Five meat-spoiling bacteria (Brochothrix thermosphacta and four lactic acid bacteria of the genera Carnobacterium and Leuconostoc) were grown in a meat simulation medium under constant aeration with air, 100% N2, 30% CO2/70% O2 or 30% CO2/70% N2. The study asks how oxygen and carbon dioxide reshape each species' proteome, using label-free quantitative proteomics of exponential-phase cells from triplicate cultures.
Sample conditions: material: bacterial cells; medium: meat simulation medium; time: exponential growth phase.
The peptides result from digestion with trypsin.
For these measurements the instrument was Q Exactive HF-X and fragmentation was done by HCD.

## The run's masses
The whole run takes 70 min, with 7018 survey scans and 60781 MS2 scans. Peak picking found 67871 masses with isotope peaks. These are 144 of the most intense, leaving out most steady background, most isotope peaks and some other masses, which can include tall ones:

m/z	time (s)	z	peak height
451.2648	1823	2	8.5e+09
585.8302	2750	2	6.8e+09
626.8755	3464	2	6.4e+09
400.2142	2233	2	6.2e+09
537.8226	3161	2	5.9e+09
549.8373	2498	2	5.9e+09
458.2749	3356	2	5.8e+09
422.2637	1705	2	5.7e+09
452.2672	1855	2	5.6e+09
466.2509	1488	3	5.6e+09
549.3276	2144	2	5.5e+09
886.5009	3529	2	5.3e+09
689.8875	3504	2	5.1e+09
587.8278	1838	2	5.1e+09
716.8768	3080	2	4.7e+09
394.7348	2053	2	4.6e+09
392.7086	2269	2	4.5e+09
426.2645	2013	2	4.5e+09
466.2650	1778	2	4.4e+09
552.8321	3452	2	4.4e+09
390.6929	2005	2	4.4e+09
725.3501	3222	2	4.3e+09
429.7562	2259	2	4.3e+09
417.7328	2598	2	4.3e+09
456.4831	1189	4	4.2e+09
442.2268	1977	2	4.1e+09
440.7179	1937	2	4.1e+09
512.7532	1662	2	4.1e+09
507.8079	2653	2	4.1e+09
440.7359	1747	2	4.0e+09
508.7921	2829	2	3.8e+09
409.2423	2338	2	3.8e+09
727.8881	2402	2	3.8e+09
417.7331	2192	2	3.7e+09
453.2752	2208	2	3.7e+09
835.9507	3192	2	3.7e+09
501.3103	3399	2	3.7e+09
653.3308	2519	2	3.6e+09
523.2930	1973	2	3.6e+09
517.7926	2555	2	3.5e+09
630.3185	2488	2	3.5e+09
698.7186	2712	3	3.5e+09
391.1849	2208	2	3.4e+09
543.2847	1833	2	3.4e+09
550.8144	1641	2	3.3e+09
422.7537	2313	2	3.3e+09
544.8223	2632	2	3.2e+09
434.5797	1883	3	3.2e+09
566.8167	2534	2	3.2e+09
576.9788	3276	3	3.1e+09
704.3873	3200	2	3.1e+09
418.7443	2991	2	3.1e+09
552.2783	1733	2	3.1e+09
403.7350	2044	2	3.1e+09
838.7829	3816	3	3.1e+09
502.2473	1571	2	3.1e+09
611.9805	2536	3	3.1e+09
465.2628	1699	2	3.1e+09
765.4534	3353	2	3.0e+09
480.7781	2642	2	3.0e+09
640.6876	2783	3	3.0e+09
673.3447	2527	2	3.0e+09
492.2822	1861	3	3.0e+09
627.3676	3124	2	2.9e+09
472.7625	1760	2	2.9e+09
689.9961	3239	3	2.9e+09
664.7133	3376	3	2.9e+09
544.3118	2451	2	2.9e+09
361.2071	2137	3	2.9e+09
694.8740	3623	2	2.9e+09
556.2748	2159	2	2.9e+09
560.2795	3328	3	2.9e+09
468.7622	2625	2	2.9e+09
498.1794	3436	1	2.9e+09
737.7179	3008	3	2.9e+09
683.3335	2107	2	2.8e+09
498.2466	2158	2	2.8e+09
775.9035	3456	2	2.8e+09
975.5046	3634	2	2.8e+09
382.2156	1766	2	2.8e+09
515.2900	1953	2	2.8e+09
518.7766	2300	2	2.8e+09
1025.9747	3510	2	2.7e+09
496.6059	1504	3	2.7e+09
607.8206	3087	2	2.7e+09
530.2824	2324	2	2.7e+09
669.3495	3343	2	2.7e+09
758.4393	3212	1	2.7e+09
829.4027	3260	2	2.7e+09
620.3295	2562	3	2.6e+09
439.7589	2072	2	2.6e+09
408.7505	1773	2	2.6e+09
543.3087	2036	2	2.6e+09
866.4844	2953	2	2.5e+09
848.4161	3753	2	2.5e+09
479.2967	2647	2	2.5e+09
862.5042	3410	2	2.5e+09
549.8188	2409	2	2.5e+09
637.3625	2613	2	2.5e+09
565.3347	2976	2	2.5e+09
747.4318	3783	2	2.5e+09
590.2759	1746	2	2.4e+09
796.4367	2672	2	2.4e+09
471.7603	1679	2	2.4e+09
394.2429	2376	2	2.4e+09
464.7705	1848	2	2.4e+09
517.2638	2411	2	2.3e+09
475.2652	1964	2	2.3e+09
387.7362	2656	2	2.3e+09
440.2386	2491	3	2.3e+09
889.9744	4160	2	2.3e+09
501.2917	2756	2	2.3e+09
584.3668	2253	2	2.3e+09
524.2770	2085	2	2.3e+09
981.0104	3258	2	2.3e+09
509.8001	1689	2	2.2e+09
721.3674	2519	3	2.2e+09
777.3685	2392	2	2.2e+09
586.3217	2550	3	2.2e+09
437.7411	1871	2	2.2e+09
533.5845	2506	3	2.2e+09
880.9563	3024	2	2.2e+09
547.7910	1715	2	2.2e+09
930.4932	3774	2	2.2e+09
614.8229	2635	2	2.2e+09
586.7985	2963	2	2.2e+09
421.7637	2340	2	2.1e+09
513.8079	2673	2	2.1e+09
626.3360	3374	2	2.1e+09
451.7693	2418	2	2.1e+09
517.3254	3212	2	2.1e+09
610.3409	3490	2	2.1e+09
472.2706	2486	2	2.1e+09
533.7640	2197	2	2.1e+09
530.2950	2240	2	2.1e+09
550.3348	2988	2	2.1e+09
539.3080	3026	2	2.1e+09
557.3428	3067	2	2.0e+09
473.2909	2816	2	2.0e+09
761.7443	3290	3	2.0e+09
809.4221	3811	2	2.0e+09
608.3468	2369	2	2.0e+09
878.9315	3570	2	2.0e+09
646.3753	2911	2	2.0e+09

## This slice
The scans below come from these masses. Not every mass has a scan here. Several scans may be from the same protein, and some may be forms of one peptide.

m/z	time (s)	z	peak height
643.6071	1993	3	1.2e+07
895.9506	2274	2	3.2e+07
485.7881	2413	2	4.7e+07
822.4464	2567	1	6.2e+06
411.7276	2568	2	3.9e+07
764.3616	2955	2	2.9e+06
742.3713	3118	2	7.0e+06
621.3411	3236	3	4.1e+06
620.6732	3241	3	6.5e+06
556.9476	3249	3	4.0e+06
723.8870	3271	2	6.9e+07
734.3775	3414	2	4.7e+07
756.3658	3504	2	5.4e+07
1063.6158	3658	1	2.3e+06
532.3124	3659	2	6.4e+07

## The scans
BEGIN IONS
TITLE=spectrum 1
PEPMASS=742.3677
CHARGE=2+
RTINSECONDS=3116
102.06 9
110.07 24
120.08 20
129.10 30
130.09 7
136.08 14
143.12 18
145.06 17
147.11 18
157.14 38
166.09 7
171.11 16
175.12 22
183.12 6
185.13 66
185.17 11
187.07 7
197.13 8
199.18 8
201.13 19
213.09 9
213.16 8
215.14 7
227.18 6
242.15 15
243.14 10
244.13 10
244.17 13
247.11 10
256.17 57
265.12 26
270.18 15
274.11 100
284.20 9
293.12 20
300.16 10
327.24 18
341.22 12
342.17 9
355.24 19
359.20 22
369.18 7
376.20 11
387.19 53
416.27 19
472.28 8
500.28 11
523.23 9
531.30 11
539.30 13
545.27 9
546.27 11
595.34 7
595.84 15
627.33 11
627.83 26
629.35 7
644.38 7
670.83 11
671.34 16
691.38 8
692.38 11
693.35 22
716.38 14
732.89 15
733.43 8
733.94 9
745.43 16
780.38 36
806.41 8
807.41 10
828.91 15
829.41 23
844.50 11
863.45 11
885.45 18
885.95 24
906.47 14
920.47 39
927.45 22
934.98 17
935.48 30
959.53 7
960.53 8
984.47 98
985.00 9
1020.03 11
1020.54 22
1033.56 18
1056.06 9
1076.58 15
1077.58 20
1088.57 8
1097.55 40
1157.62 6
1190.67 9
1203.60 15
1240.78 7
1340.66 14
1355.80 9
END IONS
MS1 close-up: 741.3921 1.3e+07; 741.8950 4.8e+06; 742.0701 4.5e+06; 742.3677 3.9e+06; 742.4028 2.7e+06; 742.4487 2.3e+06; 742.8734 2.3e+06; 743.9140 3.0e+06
Assigned peaks: y1 +R 175.12, y4 +GSG 376.20, y5 +M[Oxidation] 523.23, y7 +GL 693.35, y8 +S 780.38, y9 +F 927.45, y10 +G 984.47, y11 +L 1097.55, b2 +SG 145.06, b3 +E 274.11, b4 +I 387.19, b5 +L 500.28, y8-CH4SO 716.38, y9-CH4SO 863.45, y10-CH4SO 920.47, y11-CH4SO 1033.56, b4-H2O 369.18, a4 359.20, a5 472.28, int(ILG) 284.20, int(GEI) 300.16, immonium E 102.06, immonium F 120.08
Peptide candidates:
* SGEILGFSGLM[Oxidation]GSGR | high
Probably mixed in: IAAVVLSTQHDEDVTLDQLR [z=3] - b2 185.13, b3 256.17, b4 355.24, y3 416.27, y4 531.30, y5 644.38, y6 745.43, y7 844.50, y8 959.53, y9 1088.57, y10 1203.60, y11 1340.66

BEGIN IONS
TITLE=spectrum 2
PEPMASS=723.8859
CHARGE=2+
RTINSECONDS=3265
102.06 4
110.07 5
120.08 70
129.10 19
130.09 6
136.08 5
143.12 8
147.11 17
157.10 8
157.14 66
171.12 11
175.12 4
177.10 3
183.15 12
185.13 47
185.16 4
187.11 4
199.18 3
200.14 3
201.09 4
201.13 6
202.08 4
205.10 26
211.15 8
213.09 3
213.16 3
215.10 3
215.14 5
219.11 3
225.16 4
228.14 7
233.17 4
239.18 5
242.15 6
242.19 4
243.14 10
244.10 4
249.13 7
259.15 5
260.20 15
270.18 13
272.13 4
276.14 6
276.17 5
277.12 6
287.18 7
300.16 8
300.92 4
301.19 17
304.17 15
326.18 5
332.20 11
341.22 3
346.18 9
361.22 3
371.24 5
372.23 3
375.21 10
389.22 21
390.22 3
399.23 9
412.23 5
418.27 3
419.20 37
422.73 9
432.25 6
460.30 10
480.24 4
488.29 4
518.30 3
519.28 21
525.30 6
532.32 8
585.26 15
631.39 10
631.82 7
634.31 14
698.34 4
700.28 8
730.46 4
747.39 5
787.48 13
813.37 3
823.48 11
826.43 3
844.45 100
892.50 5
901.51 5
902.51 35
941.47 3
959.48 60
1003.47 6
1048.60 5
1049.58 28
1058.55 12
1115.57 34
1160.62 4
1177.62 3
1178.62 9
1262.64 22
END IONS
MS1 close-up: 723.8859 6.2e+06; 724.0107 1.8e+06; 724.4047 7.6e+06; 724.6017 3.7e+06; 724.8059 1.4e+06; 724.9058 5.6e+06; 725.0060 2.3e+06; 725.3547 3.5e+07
Assigned peaks: y1 +K 147.11, y2 +I 260.20, y4 +GD 432.25, y5 +S 519.28, y6 +D 634.31, y7 +I 747.39, y8 +P 844.45, y8++ 422.73, y9 +D 959.48, y10 +V 1058.55, y11 +G 1115.57, y12 +F 1262.64, y12++ 631.82, b2 +AI 185.13, b3 +F 332.20, b4 +G 389.22, b5 +V 488.29, y1-H2O 129.10, y1-NH3 130.09, y2-H2O 242.19, y9-H2O 941.47, a2 157.14, a5 460.30, int(GV) 157.10, int(FG-CO) 177.10, int(PI-CO) 183.15, int(VD-CO) 187.11, int(FG) 205.10, int(PI) 211.15, int(DP) 213.09, int(VD) 215.10, int(GVD) 272.13, int(FGV) 304.17, int(DPI) 326.18, int(FGVD) 419.20, int(PIDSGD) 585.26, immonium F 120.08
Peptide candidates:
* AIFGVDPIDSGDIK | very high

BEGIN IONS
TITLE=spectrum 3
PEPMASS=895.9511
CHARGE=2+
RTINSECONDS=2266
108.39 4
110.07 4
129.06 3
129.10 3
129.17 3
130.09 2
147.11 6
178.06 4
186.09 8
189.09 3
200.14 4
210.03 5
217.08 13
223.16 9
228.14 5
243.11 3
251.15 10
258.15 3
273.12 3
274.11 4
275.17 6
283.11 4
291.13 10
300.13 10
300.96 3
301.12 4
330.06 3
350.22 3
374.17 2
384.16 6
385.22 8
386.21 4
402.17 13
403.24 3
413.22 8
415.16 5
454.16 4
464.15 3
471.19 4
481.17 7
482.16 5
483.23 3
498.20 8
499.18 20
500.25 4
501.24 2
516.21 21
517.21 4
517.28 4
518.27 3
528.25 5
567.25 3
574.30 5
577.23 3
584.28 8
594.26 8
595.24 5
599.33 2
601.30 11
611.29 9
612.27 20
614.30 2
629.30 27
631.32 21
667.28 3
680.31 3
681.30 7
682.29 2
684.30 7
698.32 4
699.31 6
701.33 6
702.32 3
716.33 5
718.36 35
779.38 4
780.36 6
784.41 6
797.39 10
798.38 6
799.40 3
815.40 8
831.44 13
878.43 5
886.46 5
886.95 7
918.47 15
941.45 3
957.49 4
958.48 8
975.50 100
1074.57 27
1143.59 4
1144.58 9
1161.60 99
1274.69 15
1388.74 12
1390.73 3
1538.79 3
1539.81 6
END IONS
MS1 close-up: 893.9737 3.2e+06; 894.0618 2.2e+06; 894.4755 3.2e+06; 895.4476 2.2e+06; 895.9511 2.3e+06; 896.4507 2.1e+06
Assigned peaks: y1 +K 147.11, y2 +Q 275.17, y3 +Q 403.24, y4 +N 517.28, y5 +G 574.30, y6 +G 631.32, y7 +S 718.36, y8 +L 831.44, y9 +S 918.47, y10 +G 975.50, y11 +V 1074.57, y12 +S 1161.60, y13 +I 1274.69, y14 +N 1388.74, b2 +TD 217.08, b3 +G 274.11, b4 +Q 402.17, b5 +N 516.21, b6 +I 629.30, b7 +S 716.33, b8 +V 815.40, y1-H2O 129.10, y1-NH3 130.09, y2-NH3 258.15, y3-H2O 385.22, y3-NH3 386.21, y4-NH3 500.25, y6-NH3 614.30, y7-NH3 701.33, y10-H2O 957.49, y10-NH3 958.48, y12-H2O 1143.59, y12-NH3 1144.58, b4-H2O 384.16, b5-H2O 498.20, b5-NH3 499.18, b6-H2O 611.29, b6-NH3 612.27, b7-H2O 698.32, b7-NH3 699.31, b8-H2O 797.39, b8-NH3 798.38, b10-H2O 941.45, a2 189.09, a4 374.17, a6 601.30, int(GQ) 186.09, int(NI-CO) 200.14, int(NI) 228.14, int(QN) 243.11, int(GQN) 300.13, int(DGQ) 301.12, int(GQNI) 413.22, int(DGQN) 415.16
Peptide candidates:
* TDGQNISVGSLSGGNQQK isolated at M+1 | very high

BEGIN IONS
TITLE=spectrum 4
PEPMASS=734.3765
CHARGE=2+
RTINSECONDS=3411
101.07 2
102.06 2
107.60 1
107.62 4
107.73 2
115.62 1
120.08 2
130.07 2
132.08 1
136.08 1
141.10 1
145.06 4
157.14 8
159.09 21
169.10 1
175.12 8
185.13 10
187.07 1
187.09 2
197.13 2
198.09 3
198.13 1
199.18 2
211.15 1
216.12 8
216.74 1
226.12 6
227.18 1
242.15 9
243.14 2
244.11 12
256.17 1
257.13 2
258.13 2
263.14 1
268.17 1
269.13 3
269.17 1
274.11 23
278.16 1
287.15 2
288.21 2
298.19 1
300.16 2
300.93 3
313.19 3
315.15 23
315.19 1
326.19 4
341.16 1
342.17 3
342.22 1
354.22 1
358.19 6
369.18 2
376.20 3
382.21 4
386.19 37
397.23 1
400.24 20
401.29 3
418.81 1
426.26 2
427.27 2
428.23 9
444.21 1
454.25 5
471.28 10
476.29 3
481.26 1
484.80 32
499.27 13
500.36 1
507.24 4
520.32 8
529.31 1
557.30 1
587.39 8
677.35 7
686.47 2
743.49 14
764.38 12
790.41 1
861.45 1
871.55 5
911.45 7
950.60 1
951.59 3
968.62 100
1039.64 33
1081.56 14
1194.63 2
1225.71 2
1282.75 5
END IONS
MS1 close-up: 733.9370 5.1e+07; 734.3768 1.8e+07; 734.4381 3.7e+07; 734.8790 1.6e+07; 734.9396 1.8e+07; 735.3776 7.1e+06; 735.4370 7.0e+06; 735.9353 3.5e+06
Compared with scan 1, this peptide measures about 15.98 Da lighter. Recurring here: scan 1's b2, b3, y1 and y4. Shifted by that mass: that scan's y5 to 507.24, y8 to 764.38, y9 to 911.45, y11 to 1081.56.
Assigned peaks: y1 +R 175.12, y4 +GSG 376.20, y5 +M 507.24, y7 +GL 677.35, y8 +S 764.38, y9 +F 911.45, y11 +LG 1081.56, b2 +SG 145.06, b3 +E 274.11, b6 +ILG 557.30, b4-H2O 369.18, a6 529.31, immonium E 102.06, immonium F 120.08
Peptide candidates:
* SGEILGFSGLMGSGR | very high
Probably mixed in: IAGWAPQGVSVLIR [z=2] - b2 185.13, b3 242.15, y2 288.21, y3 401.29, b4 428.23, b5 499.27, y4 500.36, y5 587.39, y6 686.47, y7 743.49, y8 871.55, y10 1039.64, y12 1282.75

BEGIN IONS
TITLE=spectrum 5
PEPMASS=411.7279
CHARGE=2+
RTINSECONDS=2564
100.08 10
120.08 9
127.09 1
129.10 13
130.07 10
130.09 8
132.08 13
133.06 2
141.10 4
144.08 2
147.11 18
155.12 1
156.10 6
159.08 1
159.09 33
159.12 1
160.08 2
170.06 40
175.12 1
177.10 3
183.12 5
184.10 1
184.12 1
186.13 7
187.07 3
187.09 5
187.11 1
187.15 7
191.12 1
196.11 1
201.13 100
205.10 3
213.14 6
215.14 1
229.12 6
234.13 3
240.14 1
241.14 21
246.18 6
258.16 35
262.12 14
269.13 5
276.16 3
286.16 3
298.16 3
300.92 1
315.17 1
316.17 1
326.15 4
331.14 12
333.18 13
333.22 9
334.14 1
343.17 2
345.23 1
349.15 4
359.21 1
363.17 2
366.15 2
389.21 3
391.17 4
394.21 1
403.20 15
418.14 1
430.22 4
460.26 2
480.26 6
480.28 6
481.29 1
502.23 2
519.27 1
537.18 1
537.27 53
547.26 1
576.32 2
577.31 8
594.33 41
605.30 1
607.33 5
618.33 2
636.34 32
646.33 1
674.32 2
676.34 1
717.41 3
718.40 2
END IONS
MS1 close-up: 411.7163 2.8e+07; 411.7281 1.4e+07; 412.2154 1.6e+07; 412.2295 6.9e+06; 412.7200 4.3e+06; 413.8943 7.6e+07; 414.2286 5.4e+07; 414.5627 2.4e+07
Assigned peaks: y1 +K 147.11, y2 +V 246.18, y3 +S 333.22, y4 +F 480.28, y5 +N 594.33, b2 +DI 229.12, b3 +N 343.17, b6 +FSV 676.34, y1-H2O 129.10, y1-NH3 130.09, y5-H2O 576.32, y5-NH3 577.31, a2 201.13, a3 315.17, int(NFS-H2O) 331.14, int(NFS) 349.15, immonium F 120.08
Peptide candidates:
* DINFSVK | very high

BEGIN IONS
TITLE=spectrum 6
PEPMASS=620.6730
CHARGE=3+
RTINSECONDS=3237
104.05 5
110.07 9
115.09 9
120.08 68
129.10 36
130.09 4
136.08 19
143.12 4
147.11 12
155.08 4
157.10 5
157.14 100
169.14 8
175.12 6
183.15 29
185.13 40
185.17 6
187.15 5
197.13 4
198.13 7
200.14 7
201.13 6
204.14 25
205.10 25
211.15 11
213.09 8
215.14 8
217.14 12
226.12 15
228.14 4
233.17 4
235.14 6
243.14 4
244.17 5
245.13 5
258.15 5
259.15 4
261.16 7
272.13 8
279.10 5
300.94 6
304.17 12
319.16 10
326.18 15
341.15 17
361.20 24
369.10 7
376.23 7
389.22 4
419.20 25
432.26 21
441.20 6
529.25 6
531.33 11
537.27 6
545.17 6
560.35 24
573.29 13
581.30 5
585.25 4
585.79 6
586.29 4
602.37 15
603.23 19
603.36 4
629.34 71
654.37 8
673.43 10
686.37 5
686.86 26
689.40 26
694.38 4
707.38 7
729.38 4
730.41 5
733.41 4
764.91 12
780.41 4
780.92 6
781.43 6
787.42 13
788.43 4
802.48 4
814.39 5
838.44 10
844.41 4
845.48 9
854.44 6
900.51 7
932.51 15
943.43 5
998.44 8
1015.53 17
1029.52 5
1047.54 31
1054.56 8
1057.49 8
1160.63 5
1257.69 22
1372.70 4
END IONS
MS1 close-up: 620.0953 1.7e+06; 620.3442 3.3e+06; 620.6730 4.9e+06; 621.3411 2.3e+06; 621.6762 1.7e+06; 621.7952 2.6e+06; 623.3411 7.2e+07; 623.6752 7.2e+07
Relative to scan 2, the neutral mass is about 413.24 Da heavier. The peaks in common include scan 2's b2, b4 and y1. Shifted by that mass: that scan's y2 to 673.43 (y6 here), y4 to 845.48 (y8 here), y5 to 932.51 (y9 here), y6 to 1047.54 (y10 here), y7 to 1160.63 (y11 here).
Assigned peaks: y1 +K 147.11, y2 +G 204.14, y3 +D 319.16, y5 +KI 560.35, y6 +I 673.43, y8 +GD 845.48, y9 +S 932.51, y10 +D 1047.54, y11 +I 1160.63, y12 +P 1257.69, y12++ 629.34, y13++ +D 686.86, y15++ +GV 764.91, y16++ +F 838.44, b2 +AI 185.13, b4 +FG 389.22, y1-H2O 129.10, y1-NH3 130.09, a2 157.14, int(GV) 157.10, int(PI-CO) 183.15, int(FG) 205.10, int(PI) 211.15, int(DP) 213.09, int(GVD) 272.13, int(FGV) 304.17, int(DPI) 326.18, int(FGVD) 419.20, int(DPID) 441.20, immonium F 120.08
Peptide candidates:
* AIFGVDPIDSGDIKIDGK | very high

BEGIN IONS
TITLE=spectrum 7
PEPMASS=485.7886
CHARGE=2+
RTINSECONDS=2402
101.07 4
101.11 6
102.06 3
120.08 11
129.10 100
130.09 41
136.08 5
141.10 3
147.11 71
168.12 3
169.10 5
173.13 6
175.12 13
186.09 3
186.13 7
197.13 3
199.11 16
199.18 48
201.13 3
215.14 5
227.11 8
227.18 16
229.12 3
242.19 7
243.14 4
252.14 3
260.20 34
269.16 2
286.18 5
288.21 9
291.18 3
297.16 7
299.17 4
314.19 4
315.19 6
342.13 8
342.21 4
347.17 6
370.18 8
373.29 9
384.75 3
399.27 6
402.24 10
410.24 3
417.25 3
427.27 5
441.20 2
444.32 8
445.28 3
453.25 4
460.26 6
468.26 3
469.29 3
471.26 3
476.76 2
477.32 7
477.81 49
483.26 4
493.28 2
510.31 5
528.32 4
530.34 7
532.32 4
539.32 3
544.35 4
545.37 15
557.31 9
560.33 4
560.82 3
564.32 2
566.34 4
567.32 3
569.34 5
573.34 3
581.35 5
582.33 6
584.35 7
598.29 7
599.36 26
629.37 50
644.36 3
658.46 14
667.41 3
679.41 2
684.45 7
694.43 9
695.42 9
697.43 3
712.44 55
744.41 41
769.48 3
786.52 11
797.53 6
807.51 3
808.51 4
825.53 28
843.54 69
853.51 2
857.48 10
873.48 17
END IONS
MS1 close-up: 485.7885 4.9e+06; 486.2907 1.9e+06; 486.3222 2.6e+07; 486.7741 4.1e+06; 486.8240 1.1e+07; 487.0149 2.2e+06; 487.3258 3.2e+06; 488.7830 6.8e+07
Assigned peaks: y1 +K 147.11, y2 +I 260.20, y4 +NA 445.28, y5 +S 532.32, y6 +P 629.37, y6++ 315.19, y8 +LD 857.48, b2 +IL 227.18, b3 +D 342.21, y1-H2O 129.10, y1-NH3 130.09, y2-H2O 242.19, a2 199.18, int(NAI) 299.17, int(PSNA) 370.18, int(PSNAI) 483.26, immonium K 101.11
Peptide candidates:
* ILDPSNAIK | high
Probably mixed in: KGQLTALLK [z=2] - b2 186.13, b3 314.19, y3 373.29, b4 427.27, y4 444.32, b5 528.32, y5 545.37, b6 599.36, y6 658.46, b7 712.44, y7 786.52, b8 825.53, y8 843.54

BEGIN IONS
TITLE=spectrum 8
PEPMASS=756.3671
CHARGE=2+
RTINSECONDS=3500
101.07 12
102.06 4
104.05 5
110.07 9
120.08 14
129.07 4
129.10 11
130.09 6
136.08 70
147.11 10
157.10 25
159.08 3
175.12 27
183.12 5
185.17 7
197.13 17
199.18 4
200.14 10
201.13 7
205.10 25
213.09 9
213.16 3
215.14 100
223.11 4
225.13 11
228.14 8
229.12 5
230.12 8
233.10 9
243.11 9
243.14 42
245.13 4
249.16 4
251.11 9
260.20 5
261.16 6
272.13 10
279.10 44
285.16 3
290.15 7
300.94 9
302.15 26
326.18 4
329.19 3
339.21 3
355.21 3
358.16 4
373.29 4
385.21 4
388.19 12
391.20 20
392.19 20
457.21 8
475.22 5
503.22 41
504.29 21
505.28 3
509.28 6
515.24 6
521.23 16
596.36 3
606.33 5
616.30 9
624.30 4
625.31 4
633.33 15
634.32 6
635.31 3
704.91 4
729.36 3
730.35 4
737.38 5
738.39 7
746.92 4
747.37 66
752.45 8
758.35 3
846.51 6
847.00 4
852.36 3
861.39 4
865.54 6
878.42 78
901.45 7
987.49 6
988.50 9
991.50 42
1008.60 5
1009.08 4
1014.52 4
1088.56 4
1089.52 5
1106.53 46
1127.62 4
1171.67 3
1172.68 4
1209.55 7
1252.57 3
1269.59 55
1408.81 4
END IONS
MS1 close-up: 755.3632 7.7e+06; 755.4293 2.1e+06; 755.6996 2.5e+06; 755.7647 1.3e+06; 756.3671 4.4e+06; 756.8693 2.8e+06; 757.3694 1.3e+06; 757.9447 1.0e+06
Assigned peaks: y1 +R 175.12, y2 +D 290.15, y3 +T 391.20, y4 +L 504.29, y5 +E 633.33, y6 +N 747.37, y7 +M 878.42, y8 +L 991.50, y9 +D 1106.53, y10 +Y 1269.59, y10++ 635.31, b2 +EI 243.14, b4 +YD 521.23, b5 +L 634.32, y6-H2O 729.36, y6-NH3 730.35, y10-NH3 1252.57, b2-H2O 225.13, b3-H2O 388.19, b4-H2O 503.22, b5-H2O 616.30, b7-H2O 861.39, a1 102.06, a2 215.14, int(DL-CO) 201.13, int(DL) 229.12, int(LM) 245.13, int(YD-CO) 251.11, int(YD) 279.10, int(IYD) 392.19, immonium M 104.05, immonium Y 136.08
Peptide candidates:
* EIYDLMNELTDR | very high
Probably mixed in: VGDIIIYESIDFK [z=2] - y1 147.11, b2 157.10, b3 272.13, b4 385.21, y8 1014.52, y9 1127.62

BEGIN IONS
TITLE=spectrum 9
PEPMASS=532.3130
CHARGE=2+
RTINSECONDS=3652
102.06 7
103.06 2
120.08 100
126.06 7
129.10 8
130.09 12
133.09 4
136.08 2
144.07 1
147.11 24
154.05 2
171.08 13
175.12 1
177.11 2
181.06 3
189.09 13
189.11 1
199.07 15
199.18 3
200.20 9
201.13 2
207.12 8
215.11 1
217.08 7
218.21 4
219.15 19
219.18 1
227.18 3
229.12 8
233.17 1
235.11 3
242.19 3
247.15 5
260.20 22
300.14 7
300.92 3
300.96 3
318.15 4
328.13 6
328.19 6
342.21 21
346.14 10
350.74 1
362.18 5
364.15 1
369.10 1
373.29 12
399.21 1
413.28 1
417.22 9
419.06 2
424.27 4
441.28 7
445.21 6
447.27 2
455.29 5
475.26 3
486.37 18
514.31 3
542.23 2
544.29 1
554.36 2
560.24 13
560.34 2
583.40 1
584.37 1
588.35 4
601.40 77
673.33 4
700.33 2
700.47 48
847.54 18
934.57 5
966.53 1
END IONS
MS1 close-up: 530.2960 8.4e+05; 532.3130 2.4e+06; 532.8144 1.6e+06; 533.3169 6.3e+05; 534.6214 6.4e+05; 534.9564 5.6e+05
Assigned peaks: y1 +K 147.11, y2 +I 260.20, y3 +L 373.29, y4 +L 486.37, y5 +D 601.40, y6 +V 700.47, y6++ 350.74, y7 +F 847.54, y7++ 424.27, y8 +S 934.57, b2 +ES 217.08, b3 +F 364.15, y1-H2O 129.10, y1-NH3 130.09, y2-H2O 242.19, y5-NH3 584.37, b2-H2O 199.07, b3-H2O 346.14, b4-H2O 445.21, b5-H2O 560.24, b6-H2O 673.33, a1 102.06, a2 189.09, int(LL-CO) 199.18, int(DL-CO) 201.13, int(SF-CO) 207.12, int(VD) 215.11, int(FV-CO) 219.15, int(LL) 227.18, int(DL) 229.12, int(SF) 235.11, int(FV) 247.15, int(VDL) 328.19, int(DLL) 342.21, int(FVD) 362.18, int(VDLL) 441.28, int(DLLI) 455.29, int(FVDL) 475.26, immonium F 120.08
Peptide candidates:
* ESFVDLLIK | very high

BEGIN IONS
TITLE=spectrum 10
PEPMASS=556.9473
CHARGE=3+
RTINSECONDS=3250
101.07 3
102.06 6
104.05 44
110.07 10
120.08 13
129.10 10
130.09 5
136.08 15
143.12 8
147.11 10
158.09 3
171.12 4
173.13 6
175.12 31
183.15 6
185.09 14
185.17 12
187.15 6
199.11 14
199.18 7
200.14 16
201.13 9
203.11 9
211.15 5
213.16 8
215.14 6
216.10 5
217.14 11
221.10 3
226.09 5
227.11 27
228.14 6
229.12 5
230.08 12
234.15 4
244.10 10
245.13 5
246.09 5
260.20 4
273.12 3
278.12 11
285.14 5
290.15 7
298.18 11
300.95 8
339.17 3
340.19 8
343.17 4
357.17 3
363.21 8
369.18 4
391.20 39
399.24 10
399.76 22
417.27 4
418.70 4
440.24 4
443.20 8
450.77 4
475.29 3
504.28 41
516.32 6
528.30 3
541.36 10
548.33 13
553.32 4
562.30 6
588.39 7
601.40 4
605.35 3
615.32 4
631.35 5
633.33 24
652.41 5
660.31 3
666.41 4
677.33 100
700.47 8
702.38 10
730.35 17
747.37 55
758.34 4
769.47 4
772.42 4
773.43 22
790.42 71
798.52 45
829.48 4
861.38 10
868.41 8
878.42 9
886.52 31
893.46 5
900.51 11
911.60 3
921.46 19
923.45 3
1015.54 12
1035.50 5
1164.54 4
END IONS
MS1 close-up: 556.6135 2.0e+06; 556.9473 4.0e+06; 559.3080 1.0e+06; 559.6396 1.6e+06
Assigned peaks: y1 +R 175.12, y2 +D 290.15, y3 +T 391.20, y4 +L 504.28, y5 +E 633.33, y6 +N 747.37, y7 +M 878.42, b3 +REI 399.24, b4 +Y 562.30, b5 +D 677.33, b5++ 339.17, b6 +L 790.42, b7 +M 921.46, b8 +N 1035.50, b9 +E 1164.54, y1-NH3 158.09, y2-NH3 273.12, y5-H2O 615.32, y6-NH3 730.35, y7-NH3 861.38, b5-NH3 660.31, a7 893.46, int(LT-CO) 187.15, int(DL-CO) 201.13, int(LT) 215.14, int(NE-CO) 216.10, int(NE-H2O) 226.09, int(DL) 229.12, int(NE) 244.10, int(LM) 245.13, int(MN) 246.09, immonium E 102.06, immonium M 104.05, immonium Y 136.08
Peptide candidates:
* REIYDLMNELTDR isolated at M+1 | very high

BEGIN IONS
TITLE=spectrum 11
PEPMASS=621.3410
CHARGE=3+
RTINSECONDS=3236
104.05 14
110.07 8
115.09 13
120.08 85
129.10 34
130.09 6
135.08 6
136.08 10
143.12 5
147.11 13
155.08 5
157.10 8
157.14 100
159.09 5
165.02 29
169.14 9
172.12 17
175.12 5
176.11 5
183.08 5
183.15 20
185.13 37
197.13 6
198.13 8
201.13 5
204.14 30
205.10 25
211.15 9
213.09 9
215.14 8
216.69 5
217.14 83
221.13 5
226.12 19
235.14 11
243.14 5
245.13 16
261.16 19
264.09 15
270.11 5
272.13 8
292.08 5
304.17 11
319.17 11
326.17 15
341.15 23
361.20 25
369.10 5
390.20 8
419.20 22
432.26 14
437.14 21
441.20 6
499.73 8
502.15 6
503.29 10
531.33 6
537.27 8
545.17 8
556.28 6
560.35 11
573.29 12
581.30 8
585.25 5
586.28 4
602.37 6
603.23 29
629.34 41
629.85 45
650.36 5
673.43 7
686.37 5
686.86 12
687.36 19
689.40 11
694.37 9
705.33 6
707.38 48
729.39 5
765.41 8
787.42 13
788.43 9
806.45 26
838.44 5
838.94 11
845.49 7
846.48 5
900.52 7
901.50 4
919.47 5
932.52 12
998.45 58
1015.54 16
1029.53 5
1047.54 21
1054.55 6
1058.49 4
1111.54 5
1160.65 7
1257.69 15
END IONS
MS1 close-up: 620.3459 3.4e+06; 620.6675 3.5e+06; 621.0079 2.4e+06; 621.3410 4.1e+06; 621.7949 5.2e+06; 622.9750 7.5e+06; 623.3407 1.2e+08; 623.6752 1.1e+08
Assigned peaks: y1 +K 147.11, y2 +G 204.14, y3 +D 319.17, y4 +I 432.26, y5 +K 560.35, y6 +I 673.43, y8 +GD 845.49, y9 +S 932.52, y10 +D 1047.54, y12 +PI 1257.69, y12++ 629.34, y13++ +D 686.86, y16++ +FGV 838.44, b2 +AI 185.13, b10 1015.54, y1-H2O 129.10, y1-NH3 130.09, y10-H2O 1029.53, a2 157.14, int(GVD) 272.13, int(FGV) 304.17, int(DPI) 326.17, int(FGVD) 419.20, int(DPID) 441.20, immonium F 120.08, y12++ isotope 629.85, y13++ isotope 687.36, y16++ isotope 838.94
Peptide candidates:
* AIFGVDPIDSGDIKIDGK isolated at M+2 | very high

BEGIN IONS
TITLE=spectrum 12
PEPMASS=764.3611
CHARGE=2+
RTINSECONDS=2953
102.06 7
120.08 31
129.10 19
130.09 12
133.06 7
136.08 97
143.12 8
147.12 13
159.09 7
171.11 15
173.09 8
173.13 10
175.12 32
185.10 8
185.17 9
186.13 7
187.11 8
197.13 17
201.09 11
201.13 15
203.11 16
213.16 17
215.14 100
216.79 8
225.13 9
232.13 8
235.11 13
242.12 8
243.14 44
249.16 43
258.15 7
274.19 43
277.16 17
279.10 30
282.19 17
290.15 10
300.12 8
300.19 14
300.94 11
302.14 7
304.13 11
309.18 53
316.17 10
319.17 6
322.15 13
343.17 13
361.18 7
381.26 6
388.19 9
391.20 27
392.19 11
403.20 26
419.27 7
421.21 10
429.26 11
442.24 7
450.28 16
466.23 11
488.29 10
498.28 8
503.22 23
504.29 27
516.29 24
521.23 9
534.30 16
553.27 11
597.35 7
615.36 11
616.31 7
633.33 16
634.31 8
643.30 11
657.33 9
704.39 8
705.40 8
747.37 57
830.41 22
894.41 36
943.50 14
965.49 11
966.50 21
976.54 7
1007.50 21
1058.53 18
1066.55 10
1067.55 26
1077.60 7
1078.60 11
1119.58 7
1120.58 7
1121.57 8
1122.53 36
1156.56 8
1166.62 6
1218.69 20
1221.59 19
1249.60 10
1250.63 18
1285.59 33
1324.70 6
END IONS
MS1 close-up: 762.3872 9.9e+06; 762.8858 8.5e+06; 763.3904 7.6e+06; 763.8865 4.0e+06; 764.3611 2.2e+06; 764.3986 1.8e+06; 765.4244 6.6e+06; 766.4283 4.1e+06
Relative to scan 8, the neutral mass is about 15.99 Da heavier. Recurring here: scan 8's b2, b4, y1, y2, y3, y4, y5 and y6. Shifted by that mass, divided by the ion's charge: that scan's y7 to 894.41, y8 to 1007.50, y9 to 1122.53, y10 to 1285.59, y10++ to 643.30.
Assigned peaks: y1 +R 175.12, y2 +D 290.15, y3 +T 391.20, y4 +L 504.29, y5 +E 633.33, y6 +N 747.37, y7 +M[Oxidation] 894.41, y8 +L 1007.50, y9 +D 1122.53, y10 +Y 1285.59, y10++ 643.30, b2 +EI 243.14, b4 +YD 521.23, y7-CH4SO 830.41, y8-CH4SO 943.50, y9-CH4SO 1058.53, y10-CH4SO 1221.59, b2-H2O 225.13, b3-H2O 388.19, b4-H2O 503.22, b5-H2O 616.31, a1 102.06, a2 215.14, int(IYD) 392.19, immonium Y 136.08
Peptide candidates:
* EIYDLM[Oxidation]NELTDR | very high

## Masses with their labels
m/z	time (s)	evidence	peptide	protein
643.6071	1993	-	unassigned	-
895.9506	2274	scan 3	TDGQNISVGSLSGGNQQK isolated at M+1	Sugar ABC transporter ATP-binding protein (A0AB35FYN0)
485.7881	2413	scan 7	ILDPSNAIK	Sugar ABC transporter ATP-binding protein (A0AB35FYN0)
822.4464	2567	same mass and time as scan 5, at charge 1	DINFSVK	Sugar ABC transporter ATP-binding protein (A0AB35FYN0)
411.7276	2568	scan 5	DINFSVK	Sugar ABC transporter ATP-binding protein (A0AB35FYN0)
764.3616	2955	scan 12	EIYDLM[Oxidation]NELTDR	Sugar ABC transporter ATP-binding protein (A0AB35FYN0)
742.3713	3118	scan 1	SGEILGFSGLM[Oxidation]GSGR	Sugar ABC transporter ATP-binding protein (A0AB35FYN0)
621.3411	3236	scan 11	AIFGVDPIDSGDIKIDGK isolated at M+2	Sugar ABC transporter ATP-binding protein (A0AB35FYN0)
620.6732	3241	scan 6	AIFGVDPIDSGDIKIDGK	Sugar ABC transporter ATP-binding protein (A0AB35FYN0)
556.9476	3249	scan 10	REIYDLMNELTDR isolated at M+1	Sugar ABC transporter ATP-binding protein (A0AB35FYN0)
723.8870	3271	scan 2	AIFGVDPIDSGDIK	Sugar ABC transporter ATP-binding protein (A0AB35FYN0)
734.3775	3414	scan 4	SGEILGFSGLMGSGR	Sugar ABC transporter ATP-binding protein (A0AB35FYN0)
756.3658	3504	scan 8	EIYDLMNELTDR	Sugar ABC transporter ATP-binding protein (A0AB35FYN0)
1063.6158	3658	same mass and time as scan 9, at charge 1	ESFVDLLIK	Sugar ABC transporter ATP-binding protein (A0AB35FYN0)
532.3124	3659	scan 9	ESFVDLLIK	Sugar ABC transporter ATP-binding protein (A0AB35FYN0)

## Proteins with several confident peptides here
- Scans 1, 2, 3, 4, 5, 6, 7, 8, 9, 10, 11 and 12: 9 peptides of Sugar ABC transporter ATP-binding protein (KII88_04180, A0AB35FYN0). These scans cover residues 269-290, 296-313, 317-325, 370-378, 384-401 and 430-442 of its 495 residues.